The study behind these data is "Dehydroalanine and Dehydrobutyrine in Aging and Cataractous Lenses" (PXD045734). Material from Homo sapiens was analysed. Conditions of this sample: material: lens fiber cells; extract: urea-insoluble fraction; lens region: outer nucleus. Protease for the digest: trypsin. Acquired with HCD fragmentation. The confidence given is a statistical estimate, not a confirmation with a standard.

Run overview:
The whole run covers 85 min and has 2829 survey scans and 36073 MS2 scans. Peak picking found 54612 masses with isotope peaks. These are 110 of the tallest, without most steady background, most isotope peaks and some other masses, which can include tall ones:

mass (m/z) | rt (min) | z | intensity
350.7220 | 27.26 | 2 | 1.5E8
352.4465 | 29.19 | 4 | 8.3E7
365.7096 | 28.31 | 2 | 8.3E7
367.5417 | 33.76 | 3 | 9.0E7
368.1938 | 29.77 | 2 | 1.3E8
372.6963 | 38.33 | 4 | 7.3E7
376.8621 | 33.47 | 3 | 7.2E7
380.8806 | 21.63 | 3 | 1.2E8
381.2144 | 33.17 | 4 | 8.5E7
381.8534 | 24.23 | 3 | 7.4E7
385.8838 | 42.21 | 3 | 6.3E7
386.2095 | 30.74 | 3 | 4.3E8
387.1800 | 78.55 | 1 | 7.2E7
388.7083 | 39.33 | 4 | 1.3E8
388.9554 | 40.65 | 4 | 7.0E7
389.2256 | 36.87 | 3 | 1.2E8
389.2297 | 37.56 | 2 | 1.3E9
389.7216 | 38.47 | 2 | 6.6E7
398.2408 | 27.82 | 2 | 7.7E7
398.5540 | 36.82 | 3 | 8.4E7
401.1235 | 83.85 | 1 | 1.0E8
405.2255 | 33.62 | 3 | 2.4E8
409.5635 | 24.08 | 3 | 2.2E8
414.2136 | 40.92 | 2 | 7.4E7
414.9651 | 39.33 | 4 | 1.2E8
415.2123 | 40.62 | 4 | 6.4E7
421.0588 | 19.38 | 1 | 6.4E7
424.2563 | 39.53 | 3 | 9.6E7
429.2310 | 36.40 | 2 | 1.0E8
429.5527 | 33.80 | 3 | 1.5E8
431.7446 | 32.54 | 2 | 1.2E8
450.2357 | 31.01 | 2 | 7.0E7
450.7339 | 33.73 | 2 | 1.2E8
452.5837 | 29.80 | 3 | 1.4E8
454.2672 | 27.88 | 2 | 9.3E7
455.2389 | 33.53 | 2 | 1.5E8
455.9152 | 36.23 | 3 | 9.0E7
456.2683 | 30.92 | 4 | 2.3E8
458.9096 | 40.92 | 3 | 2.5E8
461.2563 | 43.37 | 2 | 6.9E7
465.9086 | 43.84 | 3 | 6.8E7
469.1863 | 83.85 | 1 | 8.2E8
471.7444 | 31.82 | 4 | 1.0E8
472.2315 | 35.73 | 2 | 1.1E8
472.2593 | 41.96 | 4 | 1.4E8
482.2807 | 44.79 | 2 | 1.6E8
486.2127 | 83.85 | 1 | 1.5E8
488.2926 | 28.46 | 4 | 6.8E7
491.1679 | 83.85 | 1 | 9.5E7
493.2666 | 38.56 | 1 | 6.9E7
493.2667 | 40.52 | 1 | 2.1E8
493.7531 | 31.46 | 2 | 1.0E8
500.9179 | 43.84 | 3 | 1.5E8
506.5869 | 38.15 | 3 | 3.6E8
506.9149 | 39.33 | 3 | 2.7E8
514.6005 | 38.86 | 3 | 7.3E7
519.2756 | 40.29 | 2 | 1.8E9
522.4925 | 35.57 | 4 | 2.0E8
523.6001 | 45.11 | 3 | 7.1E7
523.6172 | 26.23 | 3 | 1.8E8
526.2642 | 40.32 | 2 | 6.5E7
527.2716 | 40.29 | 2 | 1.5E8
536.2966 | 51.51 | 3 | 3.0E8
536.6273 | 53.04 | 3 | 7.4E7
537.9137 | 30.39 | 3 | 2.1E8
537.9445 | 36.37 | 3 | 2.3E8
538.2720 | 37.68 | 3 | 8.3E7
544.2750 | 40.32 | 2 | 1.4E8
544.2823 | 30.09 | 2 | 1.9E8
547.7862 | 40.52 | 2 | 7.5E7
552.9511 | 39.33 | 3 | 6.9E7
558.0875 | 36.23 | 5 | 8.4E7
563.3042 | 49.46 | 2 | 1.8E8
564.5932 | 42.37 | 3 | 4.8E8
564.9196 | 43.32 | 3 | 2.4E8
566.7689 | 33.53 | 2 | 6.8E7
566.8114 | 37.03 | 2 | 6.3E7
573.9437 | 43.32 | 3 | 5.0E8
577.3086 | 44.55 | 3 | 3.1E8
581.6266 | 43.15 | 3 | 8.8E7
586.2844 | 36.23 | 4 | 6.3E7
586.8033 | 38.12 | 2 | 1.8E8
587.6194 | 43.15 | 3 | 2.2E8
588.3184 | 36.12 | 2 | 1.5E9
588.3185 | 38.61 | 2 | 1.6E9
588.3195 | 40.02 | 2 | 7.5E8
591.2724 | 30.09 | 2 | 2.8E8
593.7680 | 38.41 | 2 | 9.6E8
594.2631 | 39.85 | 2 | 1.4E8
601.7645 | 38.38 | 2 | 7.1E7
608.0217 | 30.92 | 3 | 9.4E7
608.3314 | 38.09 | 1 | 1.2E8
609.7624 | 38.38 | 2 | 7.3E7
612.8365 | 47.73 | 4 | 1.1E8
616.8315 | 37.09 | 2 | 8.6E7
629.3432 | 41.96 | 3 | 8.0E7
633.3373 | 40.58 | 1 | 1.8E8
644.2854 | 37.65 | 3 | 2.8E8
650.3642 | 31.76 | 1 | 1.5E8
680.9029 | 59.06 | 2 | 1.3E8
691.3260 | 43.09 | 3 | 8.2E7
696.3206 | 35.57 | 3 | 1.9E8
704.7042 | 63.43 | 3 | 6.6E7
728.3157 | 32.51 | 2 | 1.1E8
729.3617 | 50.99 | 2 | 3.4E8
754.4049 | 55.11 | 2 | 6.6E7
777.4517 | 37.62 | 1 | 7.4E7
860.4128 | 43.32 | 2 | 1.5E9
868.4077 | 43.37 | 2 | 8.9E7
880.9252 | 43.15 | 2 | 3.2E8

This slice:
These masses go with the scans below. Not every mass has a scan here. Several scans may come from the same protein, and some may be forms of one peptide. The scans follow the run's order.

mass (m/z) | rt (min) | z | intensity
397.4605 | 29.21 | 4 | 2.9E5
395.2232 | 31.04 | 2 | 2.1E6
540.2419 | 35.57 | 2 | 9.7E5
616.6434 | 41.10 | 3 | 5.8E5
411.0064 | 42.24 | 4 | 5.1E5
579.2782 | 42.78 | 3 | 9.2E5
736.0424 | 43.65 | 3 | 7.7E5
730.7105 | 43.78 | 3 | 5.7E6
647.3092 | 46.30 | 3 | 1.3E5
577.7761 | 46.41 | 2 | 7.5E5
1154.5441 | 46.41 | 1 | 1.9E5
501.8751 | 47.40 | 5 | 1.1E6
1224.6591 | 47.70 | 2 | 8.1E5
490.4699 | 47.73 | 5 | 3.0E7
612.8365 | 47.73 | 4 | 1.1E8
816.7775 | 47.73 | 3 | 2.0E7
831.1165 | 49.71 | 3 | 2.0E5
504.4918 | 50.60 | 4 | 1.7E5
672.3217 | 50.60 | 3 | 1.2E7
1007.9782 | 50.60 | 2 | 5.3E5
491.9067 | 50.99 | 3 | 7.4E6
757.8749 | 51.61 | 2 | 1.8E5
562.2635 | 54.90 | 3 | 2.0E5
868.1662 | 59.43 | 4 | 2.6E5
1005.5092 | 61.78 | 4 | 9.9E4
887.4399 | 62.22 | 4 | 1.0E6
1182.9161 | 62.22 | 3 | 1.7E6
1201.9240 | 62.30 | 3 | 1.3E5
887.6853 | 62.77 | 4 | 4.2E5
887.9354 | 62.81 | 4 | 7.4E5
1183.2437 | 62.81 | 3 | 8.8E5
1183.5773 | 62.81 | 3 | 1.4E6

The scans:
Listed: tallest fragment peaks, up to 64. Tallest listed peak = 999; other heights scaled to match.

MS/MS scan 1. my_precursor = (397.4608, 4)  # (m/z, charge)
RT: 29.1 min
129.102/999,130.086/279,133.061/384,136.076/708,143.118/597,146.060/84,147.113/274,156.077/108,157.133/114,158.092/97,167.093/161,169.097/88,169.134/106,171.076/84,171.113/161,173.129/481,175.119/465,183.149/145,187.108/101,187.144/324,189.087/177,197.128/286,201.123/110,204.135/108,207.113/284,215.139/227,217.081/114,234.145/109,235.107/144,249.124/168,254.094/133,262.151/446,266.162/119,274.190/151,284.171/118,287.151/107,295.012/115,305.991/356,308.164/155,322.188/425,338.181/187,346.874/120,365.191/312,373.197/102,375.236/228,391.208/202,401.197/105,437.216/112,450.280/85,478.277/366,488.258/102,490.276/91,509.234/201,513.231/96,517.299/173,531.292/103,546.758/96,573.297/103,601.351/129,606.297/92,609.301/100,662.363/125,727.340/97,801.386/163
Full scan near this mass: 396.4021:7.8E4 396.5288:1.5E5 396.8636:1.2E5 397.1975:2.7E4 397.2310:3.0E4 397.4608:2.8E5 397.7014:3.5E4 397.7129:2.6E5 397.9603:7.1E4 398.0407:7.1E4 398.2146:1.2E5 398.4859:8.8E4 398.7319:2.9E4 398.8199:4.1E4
Best hit: SFRPIKMDAQEHK [0.90]
Fragment matches:
y1-H2O	129.10
y3^2	207.11
y1-NH3	130.09
y1	147.11
b3	391.21
b2	235.11
b5	601.35
y2-H2O	266.16
y2	284.17
b3-H2O	373.20
b4	488.26
y6	727.34

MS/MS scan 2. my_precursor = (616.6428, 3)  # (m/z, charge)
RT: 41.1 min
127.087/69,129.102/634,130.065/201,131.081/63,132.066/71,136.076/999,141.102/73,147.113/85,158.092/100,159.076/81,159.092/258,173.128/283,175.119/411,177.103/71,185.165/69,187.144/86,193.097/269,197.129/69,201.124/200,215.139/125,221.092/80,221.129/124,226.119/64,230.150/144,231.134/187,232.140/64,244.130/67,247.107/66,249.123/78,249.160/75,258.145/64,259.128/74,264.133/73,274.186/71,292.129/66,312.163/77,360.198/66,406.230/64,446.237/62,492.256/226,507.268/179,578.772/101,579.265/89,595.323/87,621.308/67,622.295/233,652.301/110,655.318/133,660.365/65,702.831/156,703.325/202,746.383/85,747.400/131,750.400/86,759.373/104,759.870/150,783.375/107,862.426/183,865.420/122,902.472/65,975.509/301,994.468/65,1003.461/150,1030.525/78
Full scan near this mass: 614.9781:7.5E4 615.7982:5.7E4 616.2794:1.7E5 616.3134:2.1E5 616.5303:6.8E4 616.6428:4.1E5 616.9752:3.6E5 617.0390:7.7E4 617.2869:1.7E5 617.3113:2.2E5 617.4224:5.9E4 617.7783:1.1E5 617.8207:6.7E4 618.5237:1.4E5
Best hit: KVSSGTWVGYQYPGYR [0.90]
Fragment matches:
imm(Y)	136.08
y1	175.12
imm(W)	159.09
y4	492.26
y8	1003.46
y5	655.32
b5-H2O^2	221.13
y6	783.38
y1-NH3	158.09
b7	746.38
b9	902.47

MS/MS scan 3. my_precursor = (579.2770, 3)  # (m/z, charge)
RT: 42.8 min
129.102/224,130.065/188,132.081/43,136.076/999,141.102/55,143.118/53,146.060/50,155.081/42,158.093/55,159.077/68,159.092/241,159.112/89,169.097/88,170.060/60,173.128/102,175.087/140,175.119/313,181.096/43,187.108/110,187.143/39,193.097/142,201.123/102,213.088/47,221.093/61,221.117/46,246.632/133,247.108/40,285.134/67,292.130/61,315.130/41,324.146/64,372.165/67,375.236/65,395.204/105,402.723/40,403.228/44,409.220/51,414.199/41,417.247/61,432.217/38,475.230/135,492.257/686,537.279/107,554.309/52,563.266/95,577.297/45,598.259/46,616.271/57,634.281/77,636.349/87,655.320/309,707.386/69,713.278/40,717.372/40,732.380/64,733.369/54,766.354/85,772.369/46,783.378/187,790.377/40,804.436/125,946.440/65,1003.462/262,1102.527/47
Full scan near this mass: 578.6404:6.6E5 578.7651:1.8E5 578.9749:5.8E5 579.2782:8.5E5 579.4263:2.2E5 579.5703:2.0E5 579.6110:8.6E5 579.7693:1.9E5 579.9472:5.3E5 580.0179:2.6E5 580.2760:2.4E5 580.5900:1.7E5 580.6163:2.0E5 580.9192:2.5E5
Compared with scan 2, the neutral mass is about 112.10 Da lighter. Recurring here: scan 2's y1, y4, y5, y6 and y8. Moved by the same mass: that scan's b7 to 634.28 (b6 here), b9 to 790.38 (b8 here).
Best hit: VSSGTW(+15.99)VGYQYPGYR [0.75]
Fragment matches:
imm(Y)	136.08
y4	492.26
y1	175.12
y5	655.32
y8	1003.46
imm(W)	159.09
y6	783.38
int(GY-CO)	193.10
y4-NH3	475.23
y4^2	246.63
b2	187.11
y3	395.20
a2	159.11
b2-H2O	169.10
y6-NH3	766.35
b6	634.28
int(GT)	159.08
y7	946.44
int(YQ)	292.13
int(GY)	221.09
b6-H2O	616.27
y1-NH3	158.09
y9	1102.53
b8-H2O	772.37
int(PG)	155.08
b5-H2O	414.20
b8	790.38

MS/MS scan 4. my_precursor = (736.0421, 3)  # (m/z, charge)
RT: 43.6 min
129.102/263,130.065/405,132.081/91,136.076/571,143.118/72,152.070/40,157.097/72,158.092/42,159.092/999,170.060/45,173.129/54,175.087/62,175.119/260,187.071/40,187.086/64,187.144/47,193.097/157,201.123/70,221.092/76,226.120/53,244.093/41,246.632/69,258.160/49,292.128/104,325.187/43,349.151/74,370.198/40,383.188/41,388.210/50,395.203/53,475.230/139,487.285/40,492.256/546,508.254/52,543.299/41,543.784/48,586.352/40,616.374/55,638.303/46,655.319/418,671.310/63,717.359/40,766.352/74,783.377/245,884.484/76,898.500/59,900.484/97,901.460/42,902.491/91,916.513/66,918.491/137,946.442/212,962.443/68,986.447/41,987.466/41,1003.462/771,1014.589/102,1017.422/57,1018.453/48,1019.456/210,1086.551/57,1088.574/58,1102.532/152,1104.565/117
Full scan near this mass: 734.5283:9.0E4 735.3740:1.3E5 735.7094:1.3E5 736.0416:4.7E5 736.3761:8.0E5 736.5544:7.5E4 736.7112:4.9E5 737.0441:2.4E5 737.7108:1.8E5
Best hit: none found

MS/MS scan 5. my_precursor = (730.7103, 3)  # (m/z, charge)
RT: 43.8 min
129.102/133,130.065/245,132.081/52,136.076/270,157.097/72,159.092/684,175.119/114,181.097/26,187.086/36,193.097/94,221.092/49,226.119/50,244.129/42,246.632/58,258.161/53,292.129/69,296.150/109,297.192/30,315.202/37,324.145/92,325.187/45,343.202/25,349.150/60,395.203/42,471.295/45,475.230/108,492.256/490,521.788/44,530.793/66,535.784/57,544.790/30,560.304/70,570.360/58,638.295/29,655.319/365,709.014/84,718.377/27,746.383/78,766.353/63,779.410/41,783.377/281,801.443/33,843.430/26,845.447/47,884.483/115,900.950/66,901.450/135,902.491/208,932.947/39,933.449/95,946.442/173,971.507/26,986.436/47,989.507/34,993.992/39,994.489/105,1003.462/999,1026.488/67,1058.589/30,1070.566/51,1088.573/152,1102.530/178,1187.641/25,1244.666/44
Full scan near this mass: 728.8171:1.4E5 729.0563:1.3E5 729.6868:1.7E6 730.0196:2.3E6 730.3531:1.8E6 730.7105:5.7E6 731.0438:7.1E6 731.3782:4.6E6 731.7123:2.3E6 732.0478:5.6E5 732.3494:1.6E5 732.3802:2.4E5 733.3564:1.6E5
Relative to scan 2, this peptide measures about 342.20 Da heavier. Shared peaks include that scan's y1, y4, y5, y6 and y8. Moved by the same mass: that scan's b7 to 1088.57 (b11 here), b9 to 1244.67 (b13 here).
Best hit: VGSVKVSSGTWVGYQYPGYR [0.99]
Fragment matches:
y8	1003.46
imm(W)	159.09
y4	492.26
y5	655.32
y6	783.38
imm(Y)	136.08
b10	902.49
y9	1102.53
y7	946.44
b11	1088.57
a2	129.10
b10-H2O	884.48
y1	175.12
y4-NH3	475.23
int(GY-CO)	193.10
b2	157.10
int(YQ)	292.13
y6-NH3	766.35
int(GYQ)	349.15
y4^2	246.63
b6	570.36
b11-H2O^2	535.78
b11-H2O	1070.57
b3-H2O	226.12
int(GY)	221.09
y8-NH3	986.44
b4-H2O	325.19
b5	471.30
b13	1244.67
b3	244.13
y3	395.20
int(SVK)	315.20
b9	801.44
b11^2	544.79
int(SVK-H2O)	297.19
y5-NH3	638.30
b12	1187.64

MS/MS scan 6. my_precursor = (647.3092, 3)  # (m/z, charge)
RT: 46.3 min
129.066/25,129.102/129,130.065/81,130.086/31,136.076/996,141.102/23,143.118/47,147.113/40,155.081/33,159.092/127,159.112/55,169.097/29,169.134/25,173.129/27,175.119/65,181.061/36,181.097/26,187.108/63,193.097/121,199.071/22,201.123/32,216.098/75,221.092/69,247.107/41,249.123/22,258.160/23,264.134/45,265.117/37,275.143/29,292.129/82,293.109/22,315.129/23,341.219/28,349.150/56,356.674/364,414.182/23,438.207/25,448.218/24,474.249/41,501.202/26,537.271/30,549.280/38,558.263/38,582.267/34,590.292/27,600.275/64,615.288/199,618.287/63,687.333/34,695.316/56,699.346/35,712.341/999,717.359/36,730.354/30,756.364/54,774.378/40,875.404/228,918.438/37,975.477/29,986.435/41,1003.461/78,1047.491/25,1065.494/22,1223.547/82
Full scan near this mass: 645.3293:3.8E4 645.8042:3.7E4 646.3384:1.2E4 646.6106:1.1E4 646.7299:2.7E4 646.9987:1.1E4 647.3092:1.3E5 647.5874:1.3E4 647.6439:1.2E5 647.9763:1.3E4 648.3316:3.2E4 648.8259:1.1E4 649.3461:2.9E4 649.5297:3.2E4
Best hit: VSSGTWVGYQYPGYRGY [0.99]
Fragment matches:
y6	712.34
imm(Y)	136.08
y6^2	356.67
y7	875.40
y5	615.29
imm(W)	159.09
y10	1223.55
int(YQ)	292.13
y8	1003.46
y2-H2O	221.09
b6-H2O	600.28
b2	187.11
b6	618.29
y6-NH3	695.32
int(GYQ)	349.15
a2	159.11
b8-H2O	756.36
int(YQ-CO)	264.13
int(PGYR)	474.25
y8-NH3	986.44
b8	774.38
y4	558.26
b7	717.36
b7-H2O	699.35
int(PG)	155.08
b2-H2O	169.10
a6	590.29
y7^2	438.21
b10-H2O	1047.49
int(VGYQ)	448.22
b10	1065.49

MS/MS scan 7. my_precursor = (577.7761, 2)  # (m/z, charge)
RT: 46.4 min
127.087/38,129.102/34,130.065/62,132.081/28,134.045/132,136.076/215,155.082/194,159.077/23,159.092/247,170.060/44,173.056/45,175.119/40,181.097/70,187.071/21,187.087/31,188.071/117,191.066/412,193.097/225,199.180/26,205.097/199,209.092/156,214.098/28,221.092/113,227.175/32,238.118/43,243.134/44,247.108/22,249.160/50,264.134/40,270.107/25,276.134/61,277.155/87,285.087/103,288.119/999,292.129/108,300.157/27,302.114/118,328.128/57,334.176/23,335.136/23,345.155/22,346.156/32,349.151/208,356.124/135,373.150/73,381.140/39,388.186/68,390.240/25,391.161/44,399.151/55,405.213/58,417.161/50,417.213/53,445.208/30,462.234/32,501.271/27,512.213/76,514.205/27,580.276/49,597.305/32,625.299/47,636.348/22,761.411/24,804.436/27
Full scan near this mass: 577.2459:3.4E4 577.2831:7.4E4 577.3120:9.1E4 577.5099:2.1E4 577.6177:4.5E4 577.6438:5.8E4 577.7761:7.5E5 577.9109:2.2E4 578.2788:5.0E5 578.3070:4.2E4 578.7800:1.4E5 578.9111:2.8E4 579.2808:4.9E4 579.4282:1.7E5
Best hit: GYQYLLEPGD [0.99]
Fragment matches:
y3	288.12
y2	191.07
a2	193.10
imm(Y)	136.08
b3	349.15
int(PG)	155.08
y1	134.05
b2	221.09
int(YQ)	292.13
int(YL)	277.16
b4	512.21
int(QYL)	405.21
y4-H2O	399.15
int(YL-CO)	249.16
y4	417.16
b5	625.30
y2-H2O	173.06
int(LE)	243.13
int(YQ-CO)	264.13
int(PG-CO)	127.09
int(LL)	227.18
a5	597.31
int(LL-CO)	199.18
int(YLL)	390.24
y3-H2O	270.11

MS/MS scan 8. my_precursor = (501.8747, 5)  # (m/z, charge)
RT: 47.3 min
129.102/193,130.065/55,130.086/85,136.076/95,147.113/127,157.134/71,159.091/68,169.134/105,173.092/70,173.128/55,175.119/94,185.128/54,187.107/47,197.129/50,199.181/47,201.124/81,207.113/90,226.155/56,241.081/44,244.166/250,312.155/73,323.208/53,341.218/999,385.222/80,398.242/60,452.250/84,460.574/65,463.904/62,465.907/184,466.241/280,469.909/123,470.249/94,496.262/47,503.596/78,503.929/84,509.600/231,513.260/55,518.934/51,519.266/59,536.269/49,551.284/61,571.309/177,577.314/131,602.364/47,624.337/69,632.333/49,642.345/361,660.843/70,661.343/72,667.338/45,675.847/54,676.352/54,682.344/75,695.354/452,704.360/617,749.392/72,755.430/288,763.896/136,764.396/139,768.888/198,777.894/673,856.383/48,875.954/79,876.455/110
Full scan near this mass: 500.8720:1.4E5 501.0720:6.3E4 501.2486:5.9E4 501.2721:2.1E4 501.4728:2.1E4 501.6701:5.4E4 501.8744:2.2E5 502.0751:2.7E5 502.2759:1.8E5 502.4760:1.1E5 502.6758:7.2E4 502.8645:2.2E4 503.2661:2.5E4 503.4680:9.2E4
Best hit: LRDKQWH(+57.02)LEGSFPVLATEPPK [0.35]; alternatively LRDK(+57.02)QWHLEGSFPVLATEPPK [0.25]; alternatively LRDKQWHLE(+57.02)GSFPVLATEPPK [0.10]
Positional isomers that this scan does not fully resolve.
Fragment matches, assuming the first:
y3	341.22
b12^2	777.89
b11^2	704.36
b11-H2O^2	695.35
y6	642.35
y7	755.43
y2	244.17
b12-H2O^2	768.89
y1-H2O	129.10
y5	571.31
y1	147.11
b11^3	469.91
b14^2 iso1	876.46
int(PV-CO)	169.13
y1-NH3	130.09
y4-H2O	452.25
b3	385.22
b14^2	875.95
b10^2 iso1	661.34
int(LA-CO)	157.13
b10^2	660.84
int(AT)	173.09
imm(W)	159.09
b13^3	551.28
b12^3 iso1	519.27
y2-H2O	226.16
int(LA)	185.13
y3-H2O	323.21
b12^3	518.93
int(PV)	197.13
b9^2	632.33

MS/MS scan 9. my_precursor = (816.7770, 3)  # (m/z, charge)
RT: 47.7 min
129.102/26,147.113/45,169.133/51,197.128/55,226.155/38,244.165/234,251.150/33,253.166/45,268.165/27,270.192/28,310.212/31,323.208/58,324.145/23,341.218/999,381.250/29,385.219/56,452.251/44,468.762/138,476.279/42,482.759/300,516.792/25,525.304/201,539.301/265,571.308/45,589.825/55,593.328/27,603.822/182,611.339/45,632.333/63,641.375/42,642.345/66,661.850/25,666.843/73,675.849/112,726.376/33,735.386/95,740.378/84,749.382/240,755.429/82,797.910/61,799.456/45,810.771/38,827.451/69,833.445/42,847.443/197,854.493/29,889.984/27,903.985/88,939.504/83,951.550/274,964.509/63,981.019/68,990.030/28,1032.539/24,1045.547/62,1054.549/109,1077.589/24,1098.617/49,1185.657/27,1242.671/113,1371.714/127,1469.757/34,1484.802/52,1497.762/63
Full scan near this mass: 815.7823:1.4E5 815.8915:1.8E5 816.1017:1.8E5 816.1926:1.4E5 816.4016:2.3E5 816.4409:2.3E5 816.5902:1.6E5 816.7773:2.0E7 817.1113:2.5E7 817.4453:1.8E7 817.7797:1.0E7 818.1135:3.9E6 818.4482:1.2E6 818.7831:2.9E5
Best hit: LRDKQWHLEGSFPVLATEPPK [0.99]
Fragment matches:
y3	341.22
b7^2	482.76
y9	951.55
b8^2	539.30
b12^2	749.38
y2	244.17
b14^2	847.44
b9^2	603.82
y13	1371.71
y12	1242.67
b11^2	675.85
b18^2	1054.55
b15^2	903.99
b12-H2O^2	740.38
b16^2	939.50
y7	755.43
b11-H2O^2	666.84
b6	827.45
b17-H2O^2	981.02
y6	642.35
b7	964.51
b10^2	632.33
b12	1497.76
b18-H2O^2	1045.55
b13^2	797.91
y3-H2O	323.21
b3	385.22
int(PV)	197.13
y14	1484.80
int(PV-CO)	169.13
y10	1098.62
y5	571.31
y1	147.11
b2-NH3	253.17
int(PVLATE)	611.34
a6	799.46
y4-H2O	452.25
b5	641.38
y9^2	476.28
precursor-H2O^3	810.77
y2-H2O	226.16
a12	1469.76
int(HL)	251.15
int(PVL)	310.21
y8	854.49
int(PVLA)	381.25
b17^2	990.03
b2	270.19
y11	1185.66
y11^2	593.33
y1-H2O	129.10
y18^2	1032.54
b8	1077.59
int(WH)	324.15

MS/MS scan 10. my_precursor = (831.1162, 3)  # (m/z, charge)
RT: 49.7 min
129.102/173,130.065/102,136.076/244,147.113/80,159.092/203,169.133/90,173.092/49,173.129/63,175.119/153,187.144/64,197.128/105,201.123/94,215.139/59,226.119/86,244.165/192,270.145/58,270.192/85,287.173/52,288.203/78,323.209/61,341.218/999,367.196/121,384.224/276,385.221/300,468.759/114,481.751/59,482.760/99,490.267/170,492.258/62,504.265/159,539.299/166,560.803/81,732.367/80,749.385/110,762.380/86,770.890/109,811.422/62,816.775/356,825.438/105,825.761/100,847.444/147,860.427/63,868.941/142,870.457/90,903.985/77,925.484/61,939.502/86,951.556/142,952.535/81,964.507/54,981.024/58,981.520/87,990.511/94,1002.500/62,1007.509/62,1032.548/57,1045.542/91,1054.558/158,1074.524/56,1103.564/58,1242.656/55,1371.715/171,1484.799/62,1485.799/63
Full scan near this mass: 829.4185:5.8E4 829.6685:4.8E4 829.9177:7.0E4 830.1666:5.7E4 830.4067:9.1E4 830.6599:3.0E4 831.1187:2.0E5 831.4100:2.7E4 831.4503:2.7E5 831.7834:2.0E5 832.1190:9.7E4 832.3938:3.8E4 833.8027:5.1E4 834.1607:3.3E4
Against scan 9, this peptide measures about 43.02 Da heavier. The peaks in common include scan 9's b3, y1, y2, y3, y9, y12, y13 and y14. Moved by the same mass, divided by the ion's charge: scan 9's b6 to 870.46, b7 to 1007.51, b7^2 to 504.27, b8^2 to 560.80, b12^2 to 770.89.
Best hit: LRDK(+43.01)QWHLEGSFPVLATEPPK [0.80]
Fragment matches:
y3	341.22
b3	385.22
imm(W)	159.09
y2	244.17
y1-H2O	129.10
y13	1371.72
b4-NH3	539.30
b7^2	504.27
b14^2	868.94
y9	951.56
b12^2	770.89
int(PV)	197.13
precursor-NH3^3	825.44
y18-NH3^2	1045.54
b6	870.46
int(PV-CO)	169.13
b12-NH3^2	762.38
b2	270.19
b8^2	560.80
y1	147.11
y14 iso1	1485.80
b14-NH3^2	860.43
y15^2	811.42
y14	1484.80
b7	1007.51
b15^2	925.48
y3-H2O	323.21
b8-NH3	1103.56
b4-NH3^2	270.15
y12	1242.66
int(AT)	173.09

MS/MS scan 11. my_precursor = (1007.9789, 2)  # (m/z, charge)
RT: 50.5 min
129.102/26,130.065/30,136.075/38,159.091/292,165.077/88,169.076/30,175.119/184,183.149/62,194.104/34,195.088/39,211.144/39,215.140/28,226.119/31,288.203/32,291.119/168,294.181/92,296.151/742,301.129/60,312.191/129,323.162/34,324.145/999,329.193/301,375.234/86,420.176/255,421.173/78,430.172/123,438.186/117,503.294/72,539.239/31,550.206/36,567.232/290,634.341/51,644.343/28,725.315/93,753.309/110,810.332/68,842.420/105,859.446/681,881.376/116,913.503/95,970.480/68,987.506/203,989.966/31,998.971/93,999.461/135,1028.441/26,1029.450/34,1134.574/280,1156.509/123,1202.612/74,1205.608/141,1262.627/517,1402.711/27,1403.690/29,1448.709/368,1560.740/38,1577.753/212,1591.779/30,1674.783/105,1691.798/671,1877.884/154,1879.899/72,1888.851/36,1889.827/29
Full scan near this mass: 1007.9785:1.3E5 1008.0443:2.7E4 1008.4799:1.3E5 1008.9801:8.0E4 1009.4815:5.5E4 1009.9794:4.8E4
Best hit: HWNEWGAFQPQMQSLR [0.99]
Fragment matches:
b2	324.15
a2	296.15
y7	859.45
y14	1691.80
y11	1262.63
y12	1448.71
imm(W)	159.09
b4	567.23
y9	1134.57
b3-H2O	420.18
y13	1577.75
y8	987.51
y1	175.12
y15	1877.88
y10	1205.61
precursor-NH3^2	999.46
int(WNE)	430.17
b3	438.19
b7	881.38
b5	753.31
y14-NH3	1674.78
y7-NH3	842.42
precursor-H2O^2	998.97
a5	725.32
y3	375.23
y4	503.29
y8-NH3	970.48
b6	810.33
int(WN)	301.13
y5	634.34
y13-NH3	1560.74
b4-NH3	550.21
y2	288.20
a4	539.24
int(QP)	226.12
b8	1028.44

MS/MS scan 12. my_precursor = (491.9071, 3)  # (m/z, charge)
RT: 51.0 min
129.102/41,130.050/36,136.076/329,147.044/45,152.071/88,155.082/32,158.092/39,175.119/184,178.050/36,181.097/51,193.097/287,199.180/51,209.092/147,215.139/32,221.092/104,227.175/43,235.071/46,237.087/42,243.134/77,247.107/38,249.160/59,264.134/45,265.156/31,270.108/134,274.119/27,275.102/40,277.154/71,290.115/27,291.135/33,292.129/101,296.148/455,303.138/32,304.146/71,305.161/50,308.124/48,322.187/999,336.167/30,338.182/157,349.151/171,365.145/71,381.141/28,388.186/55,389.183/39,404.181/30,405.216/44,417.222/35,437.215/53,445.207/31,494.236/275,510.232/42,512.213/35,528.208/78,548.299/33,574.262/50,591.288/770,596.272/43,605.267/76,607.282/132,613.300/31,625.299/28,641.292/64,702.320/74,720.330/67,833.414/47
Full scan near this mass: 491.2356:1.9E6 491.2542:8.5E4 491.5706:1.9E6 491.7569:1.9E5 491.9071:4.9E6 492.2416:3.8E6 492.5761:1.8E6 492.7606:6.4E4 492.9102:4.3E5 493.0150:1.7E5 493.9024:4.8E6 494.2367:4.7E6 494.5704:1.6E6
Best hit: no confident match

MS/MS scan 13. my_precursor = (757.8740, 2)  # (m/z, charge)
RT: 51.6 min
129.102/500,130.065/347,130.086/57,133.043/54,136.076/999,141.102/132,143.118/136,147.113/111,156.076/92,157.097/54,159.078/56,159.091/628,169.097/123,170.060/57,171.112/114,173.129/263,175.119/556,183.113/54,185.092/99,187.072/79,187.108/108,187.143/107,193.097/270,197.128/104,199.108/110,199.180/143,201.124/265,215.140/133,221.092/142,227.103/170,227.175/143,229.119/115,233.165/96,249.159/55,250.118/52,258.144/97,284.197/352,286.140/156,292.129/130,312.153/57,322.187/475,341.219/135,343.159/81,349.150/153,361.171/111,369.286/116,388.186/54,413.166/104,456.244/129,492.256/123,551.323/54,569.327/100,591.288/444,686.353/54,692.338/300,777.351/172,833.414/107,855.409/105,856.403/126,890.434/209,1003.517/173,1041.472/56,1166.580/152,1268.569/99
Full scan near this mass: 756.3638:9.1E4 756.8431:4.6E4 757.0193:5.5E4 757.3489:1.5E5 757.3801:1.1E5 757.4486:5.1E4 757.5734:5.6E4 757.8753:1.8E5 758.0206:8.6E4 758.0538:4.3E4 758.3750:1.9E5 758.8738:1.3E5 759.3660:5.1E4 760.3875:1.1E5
Relative to scan 7, this peptide measures about 360.20 Da heavier. Shared peaks include that scan's b2 and b3. Shifted by that mass: that scan's y4 to 777.35 (y6 here).
Best hit: GYQYLLE(+57.02)PGDFR [0.90]
Fragment matches:
imm(Y)	136.08
y1	175.12
y2	322.19
y5	591.29
a2	193.10
y7	890.43
y8	1003.52
y6	777.35
b3	349.15
y9	1166.58
b2	221.09

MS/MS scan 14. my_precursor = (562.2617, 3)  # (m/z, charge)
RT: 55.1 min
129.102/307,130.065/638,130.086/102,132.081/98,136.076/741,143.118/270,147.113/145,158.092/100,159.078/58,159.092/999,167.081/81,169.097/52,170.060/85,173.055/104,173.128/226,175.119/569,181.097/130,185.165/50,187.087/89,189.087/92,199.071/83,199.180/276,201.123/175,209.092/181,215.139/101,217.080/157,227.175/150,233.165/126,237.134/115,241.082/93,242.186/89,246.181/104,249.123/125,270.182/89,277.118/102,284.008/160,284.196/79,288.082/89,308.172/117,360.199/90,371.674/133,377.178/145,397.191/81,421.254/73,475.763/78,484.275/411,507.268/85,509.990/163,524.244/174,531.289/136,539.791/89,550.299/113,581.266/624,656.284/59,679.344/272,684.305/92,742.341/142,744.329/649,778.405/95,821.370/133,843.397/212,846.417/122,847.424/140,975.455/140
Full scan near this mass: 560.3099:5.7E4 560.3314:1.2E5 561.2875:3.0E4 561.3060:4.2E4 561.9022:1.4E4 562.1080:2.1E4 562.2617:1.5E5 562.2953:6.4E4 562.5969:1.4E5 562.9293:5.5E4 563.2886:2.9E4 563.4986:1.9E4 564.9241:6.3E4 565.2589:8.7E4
Best hit: GDDAPSLWVYGFSDR [0.99]
Fragment matches:
imm(W)	159.09
imm(Y)	136.08
y6	744.33
y5	581.27
y1	175.12
y7	843.40
y4	524.24
y3	377.18
b2	173.06
y1-NH3	158.09
b3	288.08
b7	656.28

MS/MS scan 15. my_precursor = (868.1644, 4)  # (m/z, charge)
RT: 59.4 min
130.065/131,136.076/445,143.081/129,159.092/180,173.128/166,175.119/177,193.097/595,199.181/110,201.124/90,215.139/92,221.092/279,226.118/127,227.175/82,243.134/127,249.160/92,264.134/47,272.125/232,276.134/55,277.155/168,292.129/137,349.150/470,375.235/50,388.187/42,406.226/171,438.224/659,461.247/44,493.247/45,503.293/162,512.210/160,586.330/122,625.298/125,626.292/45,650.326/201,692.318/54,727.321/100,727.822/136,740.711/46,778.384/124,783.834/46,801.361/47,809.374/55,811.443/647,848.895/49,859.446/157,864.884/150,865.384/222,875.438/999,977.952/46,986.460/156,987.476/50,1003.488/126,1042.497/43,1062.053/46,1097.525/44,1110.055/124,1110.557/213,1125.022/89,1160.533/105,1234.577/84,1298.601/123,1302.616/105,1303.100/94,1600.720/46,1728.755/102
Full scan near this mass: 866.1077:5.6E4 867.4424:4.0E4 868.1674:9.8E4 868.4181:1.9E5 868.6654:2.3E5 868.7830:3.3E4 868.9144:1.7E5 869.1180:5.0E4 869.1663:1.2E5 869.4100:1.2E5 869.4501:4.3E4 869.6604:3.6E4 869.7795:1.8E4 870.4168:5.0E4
Compared with scan 11, the neutral mass is about 1454.69 Da heavier. Shared peaks include that scan's y1, y3 and y4.
Best hit: GYQYLLEPGDFRHWNEWGAFQPQM(+15.99)QSLR [0.99]
Fragment matches:
y7	875.44
y7^2	438.22
y7-CH4SO	811.44
a2	193.10
b3	349.15
imm(Y)	136.08
b2	221.09
y5	650.33
imm(W)	159.09
y1	175.12
y7-CH4SO^2	406.23
int(YL)	277.16
int(SL-CO)	173.13
y4	503.29
b4	512.21
int(YQ)	292.13
int(LE)	243.13
int(QP)	226.12
y8	1003.49
b5	625.30
y6	778.38
y5-CH4SO	586.33
int(LL-CO)	199.18
b19^2	1160.53
int(YL-CO)	249.16
int(LE-CO)	215.14
int(SL)	201.12
b18^2	1125.02
int(LL)	227.18
int(FQ)	276.13
y3	375.24
int(YQ-CO)	264.13
y8-H2O^2	493.25
b15^3	626.29

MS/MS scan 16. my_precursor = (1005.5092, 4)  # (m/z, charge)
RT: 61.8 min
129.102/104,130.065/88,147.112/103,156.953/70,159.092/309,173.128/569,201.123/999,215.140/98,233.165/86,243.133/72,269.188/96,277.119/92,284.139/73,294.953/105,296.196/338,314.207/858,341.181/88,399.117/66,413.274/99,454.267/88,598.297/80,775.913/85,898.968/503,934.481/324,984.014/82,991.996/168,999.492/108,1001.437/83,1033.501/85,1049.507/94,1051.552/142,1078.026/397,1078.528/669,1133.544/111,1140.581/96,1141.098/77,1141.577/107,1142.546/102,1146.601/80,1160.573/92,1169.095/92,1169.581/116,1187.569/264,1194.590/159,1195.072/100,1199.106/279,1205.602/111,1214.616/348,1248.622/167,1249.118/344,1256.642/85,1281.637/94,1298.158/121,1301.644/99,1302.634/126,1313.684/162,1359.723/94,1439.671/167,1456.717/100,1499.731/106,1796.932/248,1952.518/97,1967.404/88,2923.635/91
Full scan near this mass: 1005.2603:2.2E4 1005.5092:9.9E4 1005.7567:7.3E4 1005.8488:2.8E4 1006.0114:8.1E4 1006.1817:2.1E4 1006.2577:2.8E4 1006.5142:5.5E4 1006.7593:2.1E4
Best hit: ISLFEGANFKGNTIEIQ(+0.98)GDDAPSLWVYGFSDRVGSVK as its M+1 isotope [0.65]; alternatively ISLFEGANFKGN(+0.98)TIEIQ(+0.98)GDDAPSLWVYGFSDRVGSVK [0.15]
Either deamidation, or the instrument picked a heavier isotope.
Fragment matches, assuming the first:
b2	201.12
b3	314.21
y20^2 iso1	1078.53
a2	173.13
y16^2	898.97
y20^2	1078.03
y11	1214.62
b3-H2O	296.20
y17^2	934.48
imm(W)	159.09
y16	1796.93
y18^2	992.00
y12	1313.68
y10	1051.55
y21-H2O^2	1133.54
y1-H2O	129.10
y1	147.11
y21^2	1142.55
b23-NH3^2	1195.07
int(TI)	215.14
y19^2	1049.51
int(FE)	277.12
b11-H2O	1146.60
int(IE)	243.13

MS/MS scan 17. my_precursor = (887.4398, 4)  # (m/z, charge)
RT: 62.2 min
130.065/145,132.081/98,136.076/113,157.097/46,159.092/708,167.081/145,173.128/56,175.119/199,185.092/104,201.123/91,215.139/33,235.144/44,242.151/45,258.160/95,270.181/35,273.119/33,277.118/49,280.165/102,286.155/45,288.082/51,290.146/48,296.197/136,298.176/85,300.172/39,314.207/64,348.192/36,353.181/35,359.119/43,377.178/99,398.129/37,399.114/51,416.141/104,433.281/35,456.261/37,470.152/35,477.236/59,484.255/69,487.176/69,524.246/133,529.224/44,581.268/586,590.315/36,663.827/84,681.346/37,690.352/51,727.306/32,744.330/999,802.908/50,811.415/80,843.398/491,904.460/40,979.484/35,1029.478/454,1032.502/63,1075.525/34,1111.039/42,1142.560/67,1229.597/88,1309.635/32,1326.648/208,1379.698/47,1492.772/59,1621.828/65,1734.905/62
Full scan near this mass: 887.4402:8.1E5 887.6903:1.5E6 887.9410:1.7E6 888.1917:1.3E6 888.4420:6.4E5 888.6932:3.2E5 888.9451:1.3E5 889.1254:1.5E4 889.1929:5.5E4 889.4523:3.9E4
Compared with scan 14, the neutral mass is about 1861.97 Da heavier. Recurring here: scan 14's y1, y3, y4, y5, y6 and y7.
Best hit: ISLFEGANFKGNTIEIQGDDAPSLWVYGFSDR [0.99]
Fragment matches:
y6	744.33
imm(W)	159.09
y5	581.27
y7	843.40
y8	1029.48
y11	1326.65
y1	175.12
int(PS-H2O)	167.08
b3-H2O	296.20
y4	524.25
imm(Y)	136.08
int(PS)	185.09
int(QGDD)	416.14
int(PSL-H2O)	280.17
y3	377.18
int(WV-CO)	258.16
b2	201.12
y10	1229.60
int(PSL)	298.18
y11^2	663.83
b15^2	811.42
int(PSLW)	484.26
y9	1142.56
b15	1621.83
b3	314.21
b16	1734.91
b14	1492.77
int(SLFE)	477.24
a2	173.13
b13^2	690.35
int(GDD)	288.08
b15-NH3^2	802.91
int(FE)	277.12
y2	290.15
b13	1379.70
int(PS-CO)	157.10
int(IQ)	242.15
int(WV)	286.16
int(GDDA)	359.12
b21^2	1111.04
int(LW)	300.17
b13-H2O^2	681.35
int(SLF)	348.19
b5	590.32
b9	979.48
b20^2	1075.53
int(TI)	215.14
y2-NH3	273.12
y6-NH3	727.31

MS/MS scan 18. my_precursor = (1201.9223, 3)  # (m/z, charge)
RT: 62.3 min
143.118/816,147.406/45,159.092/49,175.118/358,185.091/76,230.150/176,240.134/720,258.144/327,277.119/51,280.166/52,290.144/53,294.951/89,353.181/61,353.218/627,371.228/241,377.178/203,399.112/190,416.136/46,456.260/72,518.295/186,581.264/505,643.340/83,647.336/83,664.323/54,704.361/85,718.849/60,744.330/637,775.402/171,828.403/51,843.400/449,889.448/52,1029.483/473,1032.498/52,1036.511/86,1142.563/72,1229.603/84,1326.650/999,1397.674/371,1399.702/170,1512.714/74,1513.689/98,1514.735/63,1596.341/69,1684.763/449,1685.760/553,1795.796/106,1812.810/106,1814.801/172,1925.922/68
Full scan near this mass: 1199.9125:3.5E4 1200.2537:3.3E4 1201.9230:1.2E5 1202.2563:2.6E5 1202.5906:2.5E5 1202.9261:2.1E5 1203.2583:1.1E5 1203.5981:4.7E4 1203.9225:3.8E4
Against scan 17, this peptide measures about 57.01 Da heavier. Shared peaks include scan 17's y3, y5, y6, y7, y8, y9, y10 and y11. Shifted by that mass, divided by the ion's charge: that scan's b2 to 258.14, b3 to 371.23, b5 to 647.34, b9 to 1036.51, b13^2 to 718.85.
Best hit: (+57.02)-ISLFEGANFKGNTIEIQGDDAPSLWVYGFSDR [0.75]
Fragment matches:
y11	1326.65
a1	143.12
b2-H2O	240.13
y6	744.33
b3-H2O	353.22
y15 iso1	1685.76
y5	581.26
y8	1029.48
y15	1684.76
y7	843.40
y12	1397.67
y1	175.12
b2	258.14
b3	371.23
y3	377.18
b4	518.30
a2	230.15
b7	775.40
y16-NH3	1795.80
y16	1812.81
b9	1036.51
b6	704.36
y10	1229.60
b5	647.34
int(PS)	185.09
y13	1512.71
y9	1142.56
y17	1925.92
b13^2	718.85
y2	290.14
b8	889.45
int(FE)	277.12
imm(W)	159.09

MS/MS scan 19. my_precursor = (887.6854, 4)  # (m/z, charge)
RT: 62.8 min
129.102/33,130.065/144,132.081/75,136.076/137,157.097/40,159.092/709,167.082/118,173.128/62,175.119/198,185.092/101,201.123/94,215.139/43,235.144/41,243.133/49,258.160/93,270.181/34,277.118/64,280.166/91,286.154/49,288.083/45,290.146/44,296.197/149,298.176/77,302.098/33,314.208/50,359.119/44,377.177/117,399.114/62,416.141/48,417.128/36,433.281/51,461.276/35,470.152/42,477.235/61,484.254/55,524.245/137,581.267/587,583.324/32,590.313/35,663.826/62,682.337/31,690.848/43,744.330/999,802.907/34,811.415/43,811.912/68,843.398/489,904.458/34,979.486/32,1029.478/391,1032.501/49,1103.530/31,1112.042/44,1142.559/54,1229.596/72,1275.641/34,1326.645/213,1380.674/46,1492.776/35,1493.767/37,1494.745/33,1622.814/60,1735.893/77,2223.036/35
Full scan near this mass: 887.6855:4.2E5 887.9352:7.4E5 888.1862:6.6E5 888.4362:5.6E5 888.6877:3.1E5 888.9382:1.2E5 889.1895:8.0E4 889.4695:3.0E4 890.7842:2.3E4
Compared with scan 17, this peptide measures about 0.98 Da heavier. Recurring here: that scan's y5, y6, y7, y8, y9, y10, y11 and y11^2. Shifted by that mass, divided by the ion's charge: scan 17's b13 to 1380.67, b13^2 to 690.85, b14 to 1493.77, b15 to 1622.81, b15^2 to 811.91.
Best hit: ISLFEGANFKGN(+0.98)TIEIQGDDAPSLWVYGFSDR [0.85]; alternatively ISLFEGAN(+0.98)FKGNTIEIQGDDAPSLWVYGFSDR [0.10]
Positional isomers that this scan does not fully resolve.
Fragment matches, assuming the first:
y6	744.33
imm(W)	159.09
y5	581.27
y7	843.40
y8	1029.48
y11	1326.65
y1	175.12
b3-H2O	296.20
y4	524.25
imm(Y)	136.08
int(PS-H2O)	167.08
y3	377.18
int(PS)	185.09
b2	201.12
int(WV-CO)	258.16
int(PSL-H2O)	280.17
int(PSL)	298.18
b16	1735.89
y10	1229.60
b15^2	811.91
int(FE)	277.12
a2	173.13
y11^2	663.83
int(SLFE)	477.24
b15	1622.81
int(PSLW)	484.25
y9	1142.56
a4	433.28
b3	314.21
int(WV)	286.15
int(IE)	243.13
int(QGDD)	416.14
b13	1380.67
int(GDD)	288.08
int(GDDA)	359.12
y2	290.15
int(TI)	215.14
b13^2	690.85
int(PS-CO)	157.10
b14	1493.77
b4	461.28
b5	590.31
b15-H2O^2	802.91
int(DDA)	302.10
int(PSLWV)	583.32
b9	979.49
b13-NH3^2	682.34

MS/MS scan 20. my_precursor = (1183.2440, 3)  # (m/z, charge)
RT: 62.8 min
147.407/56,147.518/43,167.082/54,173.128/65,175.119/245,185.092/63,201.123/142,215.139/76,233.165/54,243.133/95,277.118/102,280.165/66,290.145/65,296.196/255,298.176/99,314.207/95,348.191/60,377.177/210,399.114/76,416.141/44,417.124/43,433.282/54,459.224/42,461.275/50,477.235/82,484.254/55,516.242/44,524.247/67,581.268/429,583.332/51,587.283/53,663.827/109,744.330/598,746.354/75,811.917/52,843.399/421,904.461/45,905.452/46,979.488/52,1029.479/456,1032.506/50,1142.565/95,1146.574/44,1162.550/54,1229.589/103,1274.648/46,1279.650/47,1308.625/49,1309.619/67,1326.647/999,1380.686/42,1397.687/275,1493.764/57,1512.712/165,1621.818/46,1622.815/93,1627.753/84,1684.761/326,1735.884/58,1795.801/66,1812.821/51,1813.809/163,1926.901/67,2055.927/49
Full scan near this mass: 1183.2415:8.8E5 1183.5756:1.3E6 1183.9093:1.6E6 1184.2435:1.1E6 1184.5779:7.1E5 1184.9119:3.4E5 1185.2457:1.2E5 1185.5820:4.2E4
The same neutral mass as scan 19, at another charge and at about the same time. Recurring here: that scan's y5, y6, y7, y8, y9, y10, y11 and y11^2.
Best hit: ISLFEGANFKGN(+0.98)TIEIQGDDAPSLWVYGFSDR [0.90]; alternatively ISLFEGAN(+0.98)FKGNTIEIQGDDAPSLWVYGFSDR [0.05]
Positional isomers that this scan does not fully resolve.
Fragment matches, assuming the first:
y11	1326.65
y6	744.33
y8	1029.48
y5	581.27
y7	843.40
y15	1684.76
y12	1397.69
b3-H2O	296.20
y1	175.12
y3	377.18
y13	1512.71
b2	201.12
y11^2	663.83
y10	1229.59
int(FE)	277.12
int(PSL)	298.18
b3	314.21
y9	1142.57
int(IE)	243.13
b15	1622.82
int(SLFE)	477.24
int(TI)	215.14
y4	524.25
y11-NH3	1309.62
int(PSL-H2O)	280.17
y16-NH3	1795.80
a2	173.13
y2	290.15
int(PS)	185.09
int(SLF)	348.19
b16	1735.88
b14	1493.76
int(PSLW)	484.25
int(PS-H2O)	167.08
a4	433.28
b9	979.49
y16	1812.82
b4	461.28
int(QGDD)	416.14
b13	1380.69

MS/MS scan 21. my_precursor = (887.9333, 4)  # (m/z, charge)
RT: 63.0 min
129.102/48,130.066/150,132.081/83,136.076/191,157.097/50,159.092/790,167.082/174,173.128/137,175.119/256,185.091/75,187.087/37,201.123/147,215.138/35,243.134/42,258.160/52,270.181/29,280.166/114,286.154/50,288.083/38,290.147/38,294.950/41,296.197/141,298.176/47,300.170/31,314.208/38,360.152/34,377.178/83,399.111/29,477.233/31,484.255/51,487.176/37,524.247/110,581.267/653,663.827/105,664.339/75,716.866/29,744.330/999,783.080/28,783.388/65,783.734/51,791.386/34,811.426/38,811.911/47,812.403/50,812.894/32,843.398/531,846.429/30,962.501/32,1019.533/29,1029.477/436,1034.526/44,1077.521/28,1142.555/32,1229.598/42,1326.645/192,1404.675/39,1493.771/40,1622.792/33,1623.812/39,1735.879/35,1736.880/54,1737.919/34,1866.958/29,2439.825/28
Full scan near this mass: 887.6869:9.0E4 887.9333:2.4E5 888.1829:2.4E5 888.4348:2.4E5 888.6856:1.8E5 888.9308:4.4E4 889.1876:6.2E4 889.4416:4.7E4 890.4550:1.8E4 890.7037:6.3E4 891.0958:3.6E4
Best hit: ISLFEGAN(+0.98)FKGNTIEIQGDDAPSLWVYGFSDR as its M+1 isotope [0.65]; alternatively ISLFEGANFKGN(+0.98)TIEIQ(+0.98)GDDAPSLWVYGFSDR [0.10]; alternatively ISLFEGAN(+0.98)FKGNTIEIQ(+0.98)GDDAPSLWVYGFSDR [0.10]
Fragment matches, assuming the first:
y6	744.33
imm(W)	159.09
y5	581.27
y7	843.40
y8	1029.48
y1	175.12
y11	1326.65
imm(Y)	136.08
int(PS-H2O)	167.08
b2	201.12
b3-H2O	296.20
a2	173.13
int(PSL-H2O)	280.17
y4	524.25
y11^2	663.83
y3	377.18
int(PS)	185.09
b16 iso1	1736.88
int(WV-CO)	258.16
int(PSLW)	484.26
int(PS-CO)	157.10
int(WV)	286.15
int(PSL)	298.18
b15^2	811.91
y10	1229.60
int(IE)	243.13
b14	1493.77
int(GDD)	288.08
b3	314.21
y2	290.15
int(TI)	215.14
b16	1735.88
y3-NH3	360.15
b15	1622.79
y9	1142.56
int(SLFE)	477.23
int(LW)	300.17

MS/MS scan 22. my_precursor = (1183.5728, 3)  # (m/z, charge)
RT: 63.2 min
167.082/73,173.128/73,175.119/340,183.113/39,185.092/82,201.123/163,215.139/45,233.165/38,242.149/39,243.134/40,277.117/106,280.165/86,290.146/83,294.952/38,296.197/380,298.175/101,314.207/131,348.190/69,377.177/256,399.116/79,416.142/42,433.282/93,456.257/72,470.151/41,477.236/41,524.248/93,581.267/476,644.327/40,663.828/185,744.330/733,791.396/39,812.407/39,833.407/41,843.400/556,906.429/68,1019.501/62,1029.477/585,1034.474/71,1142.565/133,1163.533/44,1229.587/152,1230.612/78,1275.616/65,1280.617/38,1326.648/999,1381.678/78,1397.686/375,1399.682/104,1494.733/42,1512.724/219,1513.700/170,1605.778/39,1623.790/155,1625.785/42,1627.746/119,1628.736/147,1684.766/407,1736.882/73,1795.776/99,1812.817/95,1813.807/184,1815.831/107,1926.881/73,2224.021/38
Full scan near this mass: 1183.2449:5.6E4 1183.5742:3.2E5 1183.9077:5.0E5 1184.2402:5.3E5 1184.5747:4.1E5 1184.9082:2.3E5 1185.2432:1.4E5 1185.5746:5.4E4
Compared with scan 19, the neutral mass is about 0.98 Da heavier. Recurring here: scan 19's y5, y6, y7, y8, y9, y10, y11 and y11^2. Moved by the same mass, divided by the ion's charge: that scan's b13 to 1381.68, b14 to 1494.73, b15 to 1623.79, b15^2 to 812.41, b16 to 1736.88.
Best hit: ISLFEGAN(+0.98)FKGN(+0.98)TIEIQGDDAPSLWVYGFSDR [0.95]
Fragment matches:
y11	1326.65
y6	744.33
y8	1029.48
y7	843.40
y5	581.27
y15	1684.77
b3-H2O	296.20
y12	1397.69
y1	175.12
y3	377.18
y13	1512.72
y11^2	663.83
y16 iso1	1813.81
b2	201.12
b15	1623.79
y10	1229.59
y14 iso1	1628.74
y9	1142.57
b3	314.21
y14	1627.75
int(FE)	277.12
int(PSL)	298.18
y16-NH3	1795.78
y16	1812.82
y4	524.25
int(PSL-H2O)	280.17
y2	290.15
int(PS)	185.09
b13	1381.68
b16	1736.88
a2	173.13
int(PS-H2O)	167.08
int(SLF)	348.19
int(TI)	215.14
int(QGDD)	416.14
b14	1494.73
b8	833.41
int(SLFE)	477.24
int(IE)	243.13
b15^2	812.41
b15-H2O	1605.78
int(IQ)	242.15
b2-H2O	183.11
b12	1280.62

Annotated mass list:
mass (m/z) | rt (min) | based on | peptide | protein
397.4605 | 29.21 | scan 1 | SFRPIKMDAQEHK | CRYBB1
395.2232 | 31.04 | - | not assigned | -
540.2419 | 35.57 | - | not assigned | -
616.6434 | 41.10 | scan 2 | KVSSGTWVGYQYPGYR | CRYBB1
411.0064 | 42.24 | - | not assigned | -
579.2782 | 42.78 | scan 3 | VSSGTW(+15.99)VGYQYPGYR (uncertain) | CRYBB1, if the peptide is right
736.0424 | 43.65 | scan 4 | not assigned | -
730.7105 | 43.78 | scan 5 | VGSVKVSSGTWVGYQYPGYR | CRYBB1
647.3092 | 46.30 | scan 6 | VSSGTWVGYQYPGYRGY | CRYBB1
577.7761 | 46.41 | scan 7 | GYQYLLEPGD | CRYBB1
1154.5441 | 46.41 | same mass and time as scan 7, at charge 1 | GYQYLLEPGD | CRYBB1
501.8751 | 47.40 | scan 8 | LRDKQWH(+57.02)LEGSFPVLATEPPK (only a guess) | CRYBB1, if the peptide is right
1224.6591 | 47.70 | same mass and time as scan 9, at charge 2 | LRDKQWHLEGSFPVLATEPPK | CRYBB1
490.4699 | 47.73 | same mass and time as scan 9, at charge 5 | LRDKQWHLEGSFPVLATEPPK | CRYBB1
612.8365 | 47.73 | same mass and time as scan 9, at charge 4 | LRDKQWHLEGSFPVLATEPPK | CRYBB1
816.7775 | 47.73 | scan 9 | LRDKQWHLEGSFPVLATEPPK | CRYBB1
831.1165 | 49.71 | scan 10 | LRDK(+43.01)QWHLEGSFPVLATEPPK (uncertain) | CRYBB1, if the peptide is right
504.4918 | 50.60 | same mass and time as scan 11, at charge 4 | HWNEWGAFQPQMQSLR | CRYBB1
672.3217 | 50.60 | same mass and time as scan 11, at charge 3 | HWNEWGAFQPQMQSLR | CRYBB1
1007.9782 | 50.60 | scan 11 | HWNEWGAFQPQMQSLR | CRYBB1
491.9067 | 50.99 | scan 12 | not assigned | -
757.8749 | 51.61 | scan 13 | GYQYLLE(+57.02)PGDFR | CRYBB1
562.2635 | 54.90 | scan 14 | GDDAPSLWVYGFSDR | CRYBB1
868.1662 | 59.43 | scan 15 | GYQYLLEPGDFRHWNEWGAFQPQM(+15.99)QSLR | CRYBB1
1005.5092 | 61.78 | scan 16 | ISLFEGANFKGNTIEIQ(+0.98)GDDAPSLWVYGFSDRVGSVK as its M+1 isotope (uncertain) | CRYBB1, if the peptide is right
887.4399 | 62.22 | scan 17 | ISLFEGANFKGNTIEIQGDDAPSLWVYGFSDR | CRYBB1
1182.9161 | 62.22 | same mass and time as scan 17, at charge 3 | ISLFEGANFKGNTIEIQGDDAPSLWVYGFSDR | CRYBB1
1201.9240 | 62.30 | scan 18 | (+57.02)-ISLFEGANFKGNTIEIQGDDAPSLWVYGFSDR (uncertain) | CRYBB1, if the peptide is right
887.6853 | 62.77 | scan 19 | ISLFEGANFKGN(+0.98)TIEIQGDDAPSLWVYGFSDR (site uncertain) | CRYBB1
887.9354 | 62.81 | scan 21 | ISLFEGAN(+0.98)FKGNTIEIQGDDAPSLWVYGFSDR as its M+1 isotope (modification uncertain) | CRYBB1
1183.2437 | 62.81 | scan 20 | ISLFEGANFKGN(+0.98)TIEIQGDDAPSLWVYGFSDR (site uncertain) | CRYBB1
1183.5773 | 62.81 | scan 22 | ISLFEGAN(+0.98)FKGN(+0.98)TIEIQGDDAPSLWVYGFSDR | CRYBB1

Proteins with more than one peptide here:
- Scans 1, 2, 5, 6, 7, 9, 11, 13, 14, 15, 17, 19, 20, 21 and 22: 11 peptides of Beta-crystallin B1 (CRYBB1, P53674). These scans cover residues 138-230 and 232-252 of its 252 residues. Scans 3, 8, 10, 16 and 18 may belong here too.